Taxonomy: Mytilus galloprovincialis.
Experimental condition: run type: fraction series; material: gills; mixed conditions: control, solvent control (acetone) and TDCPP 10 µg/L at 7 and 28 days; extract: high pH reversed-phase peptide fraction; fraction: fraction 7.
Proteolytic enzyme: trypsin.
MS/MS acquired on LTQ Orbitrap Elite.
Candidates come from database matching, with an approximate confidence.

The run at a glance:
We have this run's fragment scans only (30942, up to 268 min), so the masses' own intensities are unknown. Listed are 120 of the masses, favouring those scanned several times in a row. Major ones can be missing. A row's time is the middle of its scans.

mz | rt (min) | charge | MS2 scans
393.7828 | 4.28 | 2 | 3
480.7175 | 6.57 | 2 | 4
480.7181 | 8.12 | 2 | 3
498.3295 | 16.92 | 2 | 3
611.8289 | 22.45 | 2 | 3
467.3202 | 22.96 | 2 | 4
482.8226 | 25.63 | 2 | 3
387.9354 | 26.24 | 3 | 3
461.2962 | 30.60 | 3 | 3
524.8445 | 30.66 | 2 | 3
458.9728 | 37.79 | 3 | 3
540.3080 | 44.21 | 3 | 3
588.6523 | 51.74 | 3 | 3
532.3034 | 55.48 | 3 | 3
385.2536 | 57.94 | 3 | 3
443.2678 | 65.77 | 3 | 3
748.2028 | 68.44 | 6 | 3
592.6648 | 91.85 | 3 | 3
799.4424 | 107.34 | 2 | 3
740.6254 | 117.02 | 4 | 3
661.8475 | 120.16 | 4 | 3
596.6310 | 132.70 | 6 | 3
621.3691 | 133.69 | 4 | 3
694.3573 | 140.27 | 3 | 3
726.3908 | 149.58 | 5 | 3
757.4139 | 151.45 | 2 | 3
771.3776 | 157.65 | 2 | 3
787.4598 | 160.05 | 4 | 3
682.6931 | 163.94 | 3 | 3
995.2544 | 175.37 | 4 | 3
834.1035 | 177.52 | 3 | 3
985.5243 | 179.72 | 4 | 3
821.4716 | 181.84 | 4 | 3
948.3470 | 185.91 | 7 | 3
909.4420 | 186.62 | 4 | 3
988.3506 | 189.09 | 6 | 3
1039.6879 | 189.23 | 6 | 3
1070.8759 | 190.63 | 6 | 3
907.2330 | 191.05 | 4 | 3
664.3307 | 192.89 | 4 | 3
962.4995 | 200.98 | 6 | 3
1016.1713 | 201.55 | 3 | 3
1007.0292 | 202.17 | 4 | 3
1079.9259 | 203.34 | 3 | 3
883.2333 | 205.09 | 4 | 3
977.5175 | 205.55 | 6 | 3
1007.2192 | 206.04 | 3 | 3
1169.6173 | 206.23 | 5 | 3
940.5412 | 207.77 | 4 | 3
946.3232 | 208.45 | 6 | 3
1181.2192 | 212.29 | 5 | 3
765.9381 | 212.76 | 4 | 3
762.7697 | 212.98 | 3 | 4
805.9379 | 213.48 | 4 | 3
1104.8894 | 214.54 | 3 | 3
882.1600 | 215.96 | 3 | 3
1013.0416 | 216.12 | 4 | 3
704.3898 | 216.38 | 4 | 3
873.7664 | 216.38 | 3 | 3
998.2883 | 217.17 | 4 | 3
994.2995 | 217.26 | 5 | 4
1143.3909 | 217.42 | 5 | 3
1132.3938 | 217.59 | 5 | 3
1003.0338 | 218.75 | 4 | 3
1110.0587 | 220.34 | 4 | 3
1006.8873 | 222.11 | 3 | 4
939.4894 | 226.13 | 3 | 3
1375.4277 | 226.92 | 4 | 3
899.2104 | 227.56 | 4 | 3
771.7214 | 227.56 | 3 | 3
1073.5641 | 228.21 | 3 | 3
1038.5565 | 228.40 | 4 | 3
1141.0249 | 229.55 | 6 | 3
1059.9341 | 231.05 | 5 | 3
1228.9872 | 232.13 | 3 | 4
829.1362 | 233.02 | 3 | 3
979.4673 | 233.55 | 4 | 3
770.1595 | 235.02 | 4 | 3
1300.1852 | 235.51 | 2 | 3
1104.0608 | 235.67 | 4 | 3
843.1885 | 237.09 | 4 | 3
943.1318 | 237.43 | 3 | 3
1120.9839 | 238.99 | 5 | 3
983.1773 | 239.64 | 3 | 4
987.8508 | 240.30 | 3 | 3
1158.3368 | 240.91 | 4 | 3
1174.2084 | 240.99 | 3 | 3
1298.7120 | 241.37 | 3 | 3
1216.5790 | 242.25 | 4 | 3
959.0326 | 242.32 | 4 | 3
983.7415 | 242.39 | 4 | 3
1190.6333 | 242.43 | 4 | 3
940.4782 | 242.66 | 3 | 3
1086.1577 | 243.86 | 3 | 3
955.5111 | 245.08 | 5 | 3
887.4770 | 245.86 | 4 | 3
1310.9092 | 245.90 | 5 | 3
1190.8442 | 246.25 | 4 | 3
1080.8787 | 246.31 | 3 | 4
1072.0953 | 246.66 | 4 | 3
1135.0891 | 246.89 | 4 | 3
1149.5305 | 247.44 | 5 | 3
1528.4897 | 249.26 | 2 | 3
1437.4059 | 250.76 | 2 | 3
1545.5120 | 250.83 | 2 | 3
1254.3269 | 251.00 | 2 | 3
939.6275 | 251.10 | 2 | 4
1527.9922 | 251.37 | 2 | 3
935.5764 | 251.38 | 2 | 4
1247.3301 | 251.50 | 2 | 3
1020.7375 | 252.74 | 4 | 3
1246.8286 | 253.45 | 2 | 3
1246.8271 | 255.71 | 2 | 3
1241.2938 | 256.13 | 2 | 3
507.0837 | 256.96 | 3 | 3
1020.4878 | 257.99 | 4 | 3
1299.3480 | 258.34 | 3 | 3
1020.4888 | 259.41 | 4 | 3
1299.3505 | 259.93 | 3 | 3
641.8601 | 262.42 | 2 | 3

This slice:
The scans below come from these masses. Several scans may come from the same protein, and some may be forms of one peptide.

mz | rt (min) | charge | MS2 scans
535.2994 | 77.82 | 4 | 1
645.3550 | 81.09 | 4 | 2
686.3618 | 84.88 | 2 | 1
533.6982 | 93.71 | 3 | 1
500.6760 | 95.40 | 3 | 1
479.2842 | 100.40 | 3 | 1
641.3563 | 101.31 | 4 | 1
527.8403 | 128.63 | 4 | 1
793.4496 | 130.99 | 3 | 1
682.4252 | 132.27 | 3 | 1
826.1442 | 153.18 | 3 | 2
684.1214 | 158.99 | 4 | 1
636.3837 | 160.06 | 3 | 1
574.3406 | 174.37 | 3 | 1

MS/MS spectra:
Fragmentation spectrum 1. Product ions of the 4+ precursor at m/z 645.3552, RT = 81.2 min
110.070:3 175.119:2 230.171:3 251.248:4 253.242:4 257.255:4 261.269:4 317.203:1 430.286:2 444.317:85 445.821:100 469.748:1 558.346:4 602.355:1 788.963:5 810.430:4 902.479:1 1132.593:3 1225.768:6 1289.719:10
Peak identities: {"y1 +R": 175.119, "b1 +[TMT6plex]-S": 317.203, "b2 +I": 430.286, "b3 +Q": 558.346, "b5 +HD": 810.430, "b6^2 +Q": 469.748, "H immonium": 110.070, "whole tag": 230.171}
Likeliest peptide: [TMT6plex]-SIQHDQPIVTQM[Oxidation]VERPTVVR [highly likely]
Protein: Uncharacterized protein (MGAL_10B019303, A0A8B6C9C6)

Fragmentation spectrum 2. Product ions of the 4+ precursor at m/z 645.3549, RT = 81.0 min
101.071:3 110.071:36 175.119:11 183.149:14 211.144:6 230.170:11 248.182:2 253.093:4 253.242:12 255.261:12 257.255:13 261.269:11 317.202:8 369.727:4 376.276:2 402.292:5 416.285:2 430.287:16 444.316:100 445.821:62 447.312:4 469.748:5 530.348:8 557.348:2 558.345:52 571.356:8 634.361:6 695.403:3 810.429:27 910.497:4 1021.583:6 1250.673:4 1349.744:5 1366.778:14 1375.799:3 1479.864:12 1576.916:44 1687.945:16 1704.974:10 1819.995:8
The same precursor as scan 1 and at about the same time. The peaks in common include that scan's b1, b2, b3, b5, b6^2 and y1.
Peak identities: {"y1 +R": 175.119, "y5": 571.356, "b1 +[TMT6plex]-S": 317.202, "b2 +I": 430.287, "b3 +Q": 558.345, "b4 +H": 695.403, "b5 +D": 810.429, "b6^2 +Q": 469.748, "y12-CH4SO": 1366.778, "y13-CH4SO": 1479.864, "y14-CH4SO": 1576.916, "y15-CH4SO": 1704.974, "y16-CH4SO": 1819.995, "a2": 402.292, "a3": 530.348, "Q immonium": 101.071, "H immonium": 110.071, "whole tag": 230.170}
Likeliest peptide: [TMT6plex]-SIQHDQPIVTQM[Oxidation]VERPTVVR [highly likely]
Protein: Uncharacterized protein (MGAL_10B019303, A0A8B6C9C6)

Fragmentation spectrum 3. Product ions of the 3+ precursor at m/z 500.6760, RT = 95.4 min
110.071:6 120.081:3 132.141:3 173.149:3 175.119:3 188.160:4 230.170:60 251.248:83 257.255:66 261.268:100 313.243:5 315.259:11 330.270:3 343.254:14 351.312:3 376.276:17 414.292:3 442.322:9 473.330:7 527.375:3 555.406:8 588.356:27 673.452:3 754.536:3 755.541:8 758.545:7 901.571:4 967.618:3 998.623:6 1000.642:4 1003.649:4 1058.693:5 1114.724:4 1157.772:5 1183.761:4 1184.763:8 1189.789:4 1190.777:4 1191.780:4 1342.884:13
Peak identities: {"y1 +K[TMT6plex]": 376.276, "y3 +PD": 588.356, "y5 +LK[TMT6plex]": 1058.693, "y6 +V": 1157.772, "b1 +[TMT6plex]-I": 343.254, "b2 +V": 442.322, "b3 +L": 555.406, "a1": 315.259, "whole tag": 230.170}
Likeliest peptide: [TMT6plex]-IVLK[TMT6plex]PDK[TMT6plex] [almost certain]
Protein: Pre-mRNA-processing-splicing factor 8 (MGAL_10B064751, A0A8B6ECQ3)

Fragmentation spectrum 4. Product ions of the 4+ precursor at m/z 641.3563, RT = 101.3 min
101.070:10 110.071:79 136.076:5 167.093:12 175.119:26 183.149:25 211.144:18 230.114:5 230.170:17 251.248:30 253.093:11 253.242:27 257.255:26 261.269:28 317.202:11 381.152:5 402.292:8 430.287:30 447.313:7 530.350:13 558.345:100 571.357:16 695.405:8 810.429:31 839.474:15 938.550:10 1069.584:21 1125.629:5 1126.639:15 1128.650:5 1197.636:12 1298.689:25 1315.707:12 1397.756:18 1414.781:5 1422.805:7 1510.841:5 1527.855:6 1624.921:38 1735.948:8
Relative to scan 2, this peptide measures about 15.99 Da lighter. Shared peaks include scan 2's b1, b2, b3, b4, b5, y1 and y5.
Peak identities: {"y1 +R": 175.119, "y5": 571.357, "y11": 1315.707, "y12 +V": 1414.781, "y13 +I": 1527.855, "y14 +P": 1624.921, "b1 +[TMT6plex]-S": 317.202, "b2 +I": 430.287, "b3 +Q": 558.345, "b4 +H": 695.405, "b5 +D": 810.429, "y7-NH3": 839.474, "y8-NH3": 938.550, "y9-NH3": 1069.584, "y10-NH3": 1197.636, "y11-NH3": 1298.689, "y12-NH3": 1397.756, "y13-NH3": 1510.841, "y15-NH3": 1735.948, "a2": 402.292, "a3": 530.350, "internal PI-CO": 183.149, "internal PI": 211.144, "internal TQ": 230.114, "internal HD": 253.093, "internal QHD": 381.152, "Q immonium": 101.070, "H immonium": 110.071, "whole tag": 230.170}
Likeliest peptide: [TMT6plex]-SIQHDQPIVTQMVERPTVVR [almost certain]
Protein: Uncharacterized protein (MGAL_10B019303, A0A8B6C9C6)

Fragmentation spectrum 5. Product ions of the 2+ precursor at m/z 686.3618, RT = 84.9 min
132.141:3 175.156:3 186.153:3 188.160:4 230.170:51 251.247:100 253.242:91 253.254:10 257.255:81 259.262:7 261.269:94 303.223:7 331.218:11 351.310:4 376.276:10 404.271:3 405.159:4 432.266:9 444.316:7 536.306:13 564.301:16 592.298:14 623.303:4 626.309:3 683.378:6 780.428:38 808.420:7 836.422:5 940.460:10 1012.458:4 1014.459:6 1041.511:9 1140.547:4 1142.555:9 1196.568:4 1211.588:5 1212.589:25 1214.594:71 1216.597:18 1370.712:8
Peak identities: {"y1 +K[TMT6plex]": 376.276, "y2 +C[Carbamidomethyl]": 536.306, "y3 +F": 683.378, "y4 +P": 780.428, "y5 +C[Carbamidomethyl]": 940.460, "y6 +T": 1041.511, "b1 +[TMT6plex]-T": 331.218, "b2 +T": 432.266, "b3 +C[Carbamidomethyl]": 592.298, "b5 +PF": 836.422, "a1": 303.223, "a2": 404.271, "a3": 564.301, "a5": 808.420, "whole tag": 230.170}
Likeliest peptide: [TMT6plex]-TTC[Carbamidomethyl]PFC[Carbamidomethyl]K[TMT6plex] [almost certain]
Protein: thioredoxin-disulfide reductase (NADPH) (MGAL_10B081828, A0A8B6BUY9)

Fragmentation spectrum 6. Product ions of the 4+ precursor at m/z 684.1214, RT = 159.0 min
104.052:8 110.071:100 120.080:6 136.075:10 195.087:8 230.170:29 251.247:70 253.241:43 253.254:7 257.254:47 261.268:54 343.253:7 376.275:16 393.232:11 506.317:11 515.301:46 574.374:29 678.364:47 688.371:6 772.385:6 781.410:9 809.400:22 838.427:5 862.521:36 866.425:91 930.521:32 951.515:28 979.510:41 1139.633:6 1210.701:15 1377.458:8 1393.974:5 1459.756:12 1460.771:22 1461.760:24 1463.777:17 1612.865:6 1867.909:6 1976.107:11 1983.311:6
Peak identities: {"y1 +K[TMT6plex]": 376.275, "y3 +PT": 574.374, "y6 +PC[Carbamidomethyl]V": 930.521, "b1 +[TMT6plex]-I": 343.253, "b3 +GD": 515.301, "b4 +Y": 678.364, "b5 +M": 809.400, "b6 +G": 866.425, "b7 +L": 979.510, "a5": 781.410, "a6": 838.427, "a7": 951.515, "internal HG": 195.087, "M immonium": 104.052, "H immonium": 110.071, "F immonium": 120.080, "Y immonium": 136.075, "whole tag": 230.170}
Likeliest peptide: [TMT6plex]-IGDYMGLHGIDFVRPC[Carbamidomethyl]VPTK[TMT6plex] [highly likely]
Protein: thioredoxin-disulfide reductase (NADPH) (MGAL_10B081828, A0A8B6BUY9)

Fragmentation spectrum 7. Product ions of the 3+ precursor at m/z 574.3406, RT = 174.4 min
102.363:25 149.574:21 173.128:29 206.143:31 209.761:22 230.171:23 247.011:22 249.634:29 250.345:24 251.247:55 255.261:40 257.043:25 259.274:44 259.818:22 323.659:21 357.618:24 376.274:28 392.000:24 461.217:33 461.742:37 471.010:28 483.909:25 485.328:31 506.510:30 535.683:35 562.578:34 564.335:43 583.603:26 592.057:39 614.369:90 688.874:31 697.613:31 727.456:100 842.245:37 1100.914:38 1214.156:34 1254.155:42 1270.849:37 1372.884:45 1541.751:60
Peak identities: {"y1 +K[TMT6plex]": 376.274, "y3 +GM": 564.335, "b3 +[TMT6plex]-ALA": 485.328, "b4 +E": 614.369, "b5 +L": 727.456, "whole tag": 230.171}
Likeliest peptide: [TMT6plex]-ALAELIGPYGMK[TMT6plex] [highly likely]
Protein: NCK-associated protein 1 (MGAL_10B018105, A0A8B6H369)

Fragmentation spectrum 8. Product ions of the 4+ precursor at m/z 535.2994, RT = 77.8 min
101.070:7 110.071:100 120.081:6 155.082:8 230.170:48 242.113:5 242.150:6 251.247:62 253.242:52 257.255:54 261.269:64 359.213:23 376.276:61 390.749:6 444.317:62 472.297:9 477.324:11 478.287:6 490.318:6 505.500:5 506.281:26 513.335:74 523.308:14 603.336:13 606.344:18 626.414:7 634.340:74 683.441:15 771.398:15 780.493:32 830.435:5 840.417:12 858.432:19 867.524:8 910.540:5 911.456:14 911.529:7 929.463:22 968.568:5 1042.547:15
Peak identities: {"y1 +K[TMT6plex]": 376.276, "y2 +H": 513.335, "y3 +I": 626.414, "y4 +G": 683.441, "y5 +P": 780.493, "y5^2": 390.749, "y6 +S": 867.524, "y7 +T": 968.568, "b1 +[TMT6plex]-E": 359.213, "b2 +F": 506.281, "b3 +Q": 634.340, "b4 +H": 771.398, "b5 +S": 858.432, "b6 +A": 929.463, "b7 +L": 1042.547, "b5-H2O": 840.417, "b6-H2O": 911.456, "a2": 478.287, "a3": 606.344, "a5": 830.435, "internal PG": 155.082, "internal SPG": 242.113, "internal LQ": 242.150, "Q immonium": 101.070, "H immonium": 110.071, "F immonium": 120.081, "whole tag": 230.170}
Likeliest peptide: [TMT6plex]-EFQHSALQTSPGIHK[TMT6plex] [almost certain]
Protein: NCK-associated protein 1 (MGAL_10B018105, A0A8B6H369)

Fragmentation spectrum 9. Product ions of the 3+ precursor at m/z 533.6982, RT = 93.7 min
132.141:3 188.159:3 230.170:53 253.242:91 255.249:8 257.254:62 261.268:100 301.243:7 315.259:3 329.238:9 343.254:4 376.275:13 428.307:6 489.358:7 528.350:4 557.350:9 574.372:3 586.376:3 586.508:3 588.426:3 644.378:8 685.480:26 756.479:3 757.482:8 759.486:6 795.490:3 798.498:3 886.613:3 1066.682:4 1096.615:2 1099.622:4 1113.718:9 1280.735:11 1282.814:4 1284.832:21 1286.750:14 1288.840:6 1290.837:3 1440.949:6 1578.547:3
Peak identities: {"y1 +K[TMT6plex]": 376.275, "y2 +I": 489.358, "y3 +V": 588.426, "y4 +P": 685.480, "b1 +[TMT6plex]-V": 329.238, "b2 +V": 428.307, "b3 +E": 557.350, "a1": 301.243, "whole tag": 230.170}
Likeliest peptide: [TMT6plex]-VVEK[TMT6plex]PVIK[TMT6plex] [highly likely]
Protein: Uncharacterized protein (MGAL_10B019303, A0A8B6C9C6)

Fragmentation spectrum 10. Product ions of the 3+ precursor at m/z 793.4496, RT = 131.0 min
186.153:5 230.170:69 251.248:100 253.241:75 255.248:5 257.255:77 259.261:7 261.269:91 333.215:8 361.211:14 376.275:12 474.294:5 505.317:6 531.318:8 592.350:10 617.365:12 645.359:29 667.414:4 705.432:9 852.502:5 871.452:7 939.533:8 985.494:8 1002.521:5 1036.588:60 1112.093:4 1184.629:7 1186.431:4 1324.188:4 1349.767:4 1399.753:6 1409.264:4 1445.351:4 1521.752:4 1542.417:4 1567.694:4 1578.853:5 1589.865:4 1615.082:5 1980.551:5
Peak identities: {"y1 +K[TMT6plex]": 376.275, "y2 +E": 505.317, "y3 +S": 592.350, "y4 +L": 705.432, "y5 +F": 852.502, "y6 +S": 939.533, "y7 +P": 1036.588, "b1 +[TMT6plex]-M": 361.211, "b2 +L": 474.294, "b3 +G": 531.318, "b4 +N": 645.359, "b6 +PE": 871.452, "b7 +N": 985.494, "a1": 333.215, "a4": 617.365, "whole tag": 230.170}
Likeliest peptide: [TMT6plex]-MLGNPENK[TMT6plex]PSFLSEK[TMT6plex] [almost certain]
Protein: NCK-associated protein 1 (MGAL_10B018105, A0A8B6H369)

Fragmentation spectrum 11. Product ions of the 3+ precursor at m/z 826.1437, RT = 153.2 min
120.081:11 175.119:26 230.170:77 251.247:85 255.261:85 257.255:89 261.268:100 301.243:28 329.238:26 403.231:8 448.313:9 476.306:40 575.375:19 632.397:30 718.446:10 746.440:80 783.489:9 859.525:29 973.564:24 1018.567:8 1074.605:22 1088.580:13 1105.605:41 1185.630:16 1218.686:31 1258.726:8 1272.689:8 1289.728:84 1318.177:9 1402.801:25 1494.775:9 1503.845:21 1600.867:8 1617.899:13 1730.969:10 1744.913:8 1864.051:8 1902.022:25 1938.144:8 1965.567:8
Peak identities: {"y1 +R": 175.119, "y3 +VE": 403.231, "y6 +K[TMT6plex]EE": 1018.567, "y7 +S": 1105.605, "y8 +I": 1218.686, "y9 +A": 1289.728, "y10 +I": 1402.801, "y11 +T": 1503.845, "y12 +N": 1617.899, "y13 +L": 1730.969, "y15 +GN": 1902.022, "b1 +[TMT6plex]-V": 329.238, "b2 +F": 476.306, "b3 +V": 575.375, "b4 +G": 632.397, "b5 +N": 746.440, "b6 +L": 859.525, "b7 +N": 973.564, "b8 +T": 1074.605, "b10 +IA": 1258.726, "y7-NH3": 1088.580, "y9-NH3": 1272.689, "y12-NH3": 1600.867, "a1": 301.243, "a2": 448.313, "a5": 718.446, "F immonium": 120.081, "whole tag": 230.170}
Likeliest peptide: [TMT6plex]-VFVGNLNTIAISK[TMT6plex]EEVER [almost certain]
Protein: RRM domain-containing protein (MGAL_10B048552, A0A8B6E7S3)

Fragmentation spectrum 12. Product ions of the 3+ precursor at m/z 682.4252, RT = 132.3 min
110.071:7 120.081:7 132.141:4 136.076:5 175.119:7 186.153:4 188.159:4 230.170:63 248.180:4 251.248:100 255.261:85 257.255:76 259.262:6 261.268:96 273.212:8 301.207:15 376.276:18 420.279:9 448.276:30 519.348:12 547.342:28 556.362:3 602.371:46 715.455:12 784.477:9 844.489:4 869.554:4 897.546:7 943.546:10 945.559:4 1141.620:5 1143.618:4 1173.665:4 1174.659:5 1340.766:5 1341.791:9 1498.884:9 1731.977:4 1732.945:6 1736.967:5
Peak identities: {"y1 +K[TMT6plex]": 376.276, "y3 +PE": 602.371, "y4 +L": 715.455, "y5 +E": 844.489, "b1 +[TMT6plex]-A": 301.207, "b2 +F": 448.276, "b3 +V": 547.342, "a1": 273.212, "a2": 420.279, "a3": 519.348, "internal PTK[TMT6plex]": 556.362, "internal PTK[TMT6plex]VE": 784.477, "F immonium": 120.081, "whole tag": 230.170}
Likeliest peptide: [TMT6plex]-AFVPTK[TMT6plex]VELPEK[TMT6plex] [almost certain]
Protein: X-linked retinitis pigmentosa GTPase regulator (MGAL_10B000172, A0A8B6GPM0)

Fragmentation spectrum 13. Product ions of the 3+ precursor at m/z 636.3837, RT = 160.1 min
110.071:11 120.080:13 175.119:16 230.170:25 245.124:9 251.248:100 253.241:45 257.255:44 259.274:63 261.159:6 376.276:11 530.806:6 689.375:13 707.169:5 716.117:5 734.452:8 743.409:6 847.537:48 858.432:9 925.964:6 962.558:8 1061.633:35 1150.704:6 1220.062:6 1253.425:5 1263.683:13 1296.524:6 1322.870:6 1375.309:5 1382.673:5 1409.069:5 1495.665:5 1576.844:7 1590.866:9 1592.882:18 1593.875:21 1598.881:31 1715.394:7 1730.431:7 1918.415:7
Peak identities: {"y1 +R": 175.119, "y6": 734.452, "y7 +L": 847.537, "y8 +D": 962.558, "y9 +V": 1061.633, "y11 +SD": 1263.683, "b6^2": 530.806, "y2-NH3": 245.124, "F immonium": 120.080, "whole tag": 230.170}
Likeliest peptide: [TMT6plex]-GK[TMT6plex]SDVDLVFLLSR [almost certain]
Protein: 2'-5'-oligoadenylate synthetase (MGAL_10B089583, A0A8B6CDF9)

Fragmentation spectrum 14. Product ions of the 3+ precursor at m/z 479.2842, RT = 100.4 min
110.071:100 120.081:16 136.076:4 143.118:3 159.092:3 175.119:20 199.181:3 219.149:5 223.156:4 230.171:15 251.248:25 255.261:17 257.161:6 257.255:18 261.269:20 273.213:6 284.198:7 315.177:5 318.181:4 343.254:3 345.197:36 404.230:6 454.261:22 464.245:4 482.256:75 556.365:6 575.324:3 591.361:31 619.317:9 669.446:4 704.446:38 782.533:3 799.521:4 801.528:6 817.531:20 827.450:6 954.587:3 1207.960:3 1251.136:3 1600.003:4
Peak identities: {"y1 +R": 175.119, "y5": 591.361, "y6 +I": 704.446, "y7 +L": 817.531, "y8 +H": 954.587, "b1 +[TMT6plex]-D": 345.197, "b2 +H": 482.256, "b3 +H": 619.317, "y2-NH3": 257.161, "y3-NH3": 404.230, "b2-H2O": 464.245, "a2": 454.261, "internal LIG": 284.198, "internal GLF": 318.181, "H immonium": 110.071, "F immonium": 120.081, "whole tag": 230.171}
Likeliest peptide: [TMT6plex]-DHHLIGLFVR [almost certain]
Protein: Tripartite motif-containing protein 2/3 (MGAL_10B088142, A0A8B6EQ81)

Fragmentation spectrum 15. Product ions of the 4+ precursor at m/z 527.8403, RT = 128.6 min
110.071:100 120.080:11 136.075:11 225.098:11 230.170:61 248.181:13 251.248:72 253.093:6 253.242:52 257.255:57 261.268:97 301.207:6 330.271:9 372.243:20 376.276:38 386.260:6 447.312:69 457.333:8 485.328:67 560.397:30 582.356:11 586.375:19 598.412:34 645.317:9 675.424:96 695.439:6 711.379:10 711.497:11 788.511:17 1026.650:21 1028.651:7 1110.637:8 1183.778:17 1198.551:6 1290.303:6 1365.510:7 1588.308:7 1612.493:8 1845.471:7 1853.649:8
Peak identities: {"y1 +K[TMT6plex]": 376.276, "y2 +A": 447.312, "y3 +I": 560.397, "y4 +D": 675.424, "y5 +I": 788.511, "b1 +[TMT6plex]-A": 301.207, "b2 +A": 372.243, "b3 +L": 485.328, "b4 +I": 598.412, "b5 +L": 711.497, "b7 +K[TMT6plex]D": 1183.778, "a3": 457.333, "internal DH-CO": 225.098, "internal DH": 253.093, "internal LK[TMT6plex]D": 586.375, "H immonium": 110.071, "whole tag": 230.170}
Likeliest peptide: [TMT6plex]-AALILK[TMT6plex]DHIDIAK[TMT6plex] [almost certain]
Protein: NCK-associated protein 1 (MGAL_10B018105, A0A8B6H369)

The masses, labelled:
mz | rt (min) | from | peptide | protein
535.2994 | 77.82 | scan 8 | [TMT6plex]-EFQHSALQTSPGIHK[TMT6plex] | NCK-associated protein 1 (A0A8B6H369)
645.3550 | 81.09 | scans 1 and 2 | [TMT6plex]-SIQHDQPIVTQM[Oxidation]VERPTVVR | Uncharacterized protein (A0A8B6C9C6)
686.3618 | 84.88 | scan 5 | [TMT6plex]-TTC[Carbamidomethyl]PFC[Carbamidomethyl]K[TMT6plex] | thioredoxin-disulfide reductase (NADPH) (A0A8B6BUY9)
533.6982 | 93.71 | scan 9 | [TMT6plex]-VVEK[TMT6plex]PVIK[TMT6plex] | Uncharacterized protein (A0A8B6C9C6)
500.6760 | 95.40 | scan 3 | [TMT6plex]-IVLK[TMT6plex]PDK[TMT6plex] | Pre-mRNA-processing-splicing factor 8 (A0A8B6ECQ3)
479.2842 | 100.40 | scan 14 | [TMT6plex]-DHHLIGLFVR | Tripartite motif-containing protein 2/3 (A0A8B6EQ81)
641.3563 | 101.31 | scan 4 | [TMT6plex]-SIQHDQPIVTQMVERPTVVR | Uncharacterized protein (A0A8B6C9C6)
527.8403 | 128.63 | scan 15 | [TMT6plex]-AALILK[TMT6plex]DHIDIAK[TMT6plex] | NCK-associated protein 1 (A0A8B6H369)
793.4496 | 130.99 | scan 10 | [TMT6plex]-MLGNPENK[TMT6plex]PSFLSEK[TMT6plex] | NCK-associated protein 1 (A0A8B6H369)
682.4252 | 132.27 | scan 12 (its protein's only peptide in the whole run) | [TMT6plex]-AFVPTK[TMT6plex]VELPEK[TMT6plex] | X-linked retinitis pigmentosa GTPase regulator (A0A8B6GPM0) (rests on one peptide)
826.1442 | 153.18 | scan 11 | [TMT6plex]-VFVGNLNTIAISK[TMT6plex]EEVER | RRM domain-containing protein (A0A8B6E7S3)
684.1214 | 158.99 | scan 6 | [TMT6plex]-IGDYMGLHGIDFVRPC[Carbamidomethyl]VPTK[TMT6plex] | thioredoxin-disulfide reductase (NADPH) (A0A8B6BUY9)
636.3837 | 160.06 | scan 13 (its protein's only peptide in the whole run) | [TMT6plex]-GK[TMT6plex]SDVDLVFLLSR | 2'-5'-oligoadenylate synthetase (A0A8B6CDF9) (rests on one peptide)
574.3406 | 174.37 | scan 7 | [TMT6plex]-ALAELIGPYGMK[TMT6plex] | NCK-associated protein 1 (A0A8B6H369)

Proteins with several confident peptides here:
- Scans 1, 2, 4 and 9: 2 peptides of Uncharacterized protein (MGAL_10B019303, A0A8B6C9C6). These scans cover residues 320-327 and 442-461 of its 602 residues.
- Scans 5 and 6: 2 peptides of thioredoxin-disulfide reductase (NADPH) (MGAL_10B081828, A0A8B6BUY9). These scans cover residues 29-35 and 336-355 of its 598 residues.
- Scans 7, 8, 10 and 15: 4 peptides of NCK-associated protein 1 (MGAL_10B018105, A0A8B6H369). These scans cover residues 21-35, 309-323, 491-503 and 832-843 of its 1138 residues.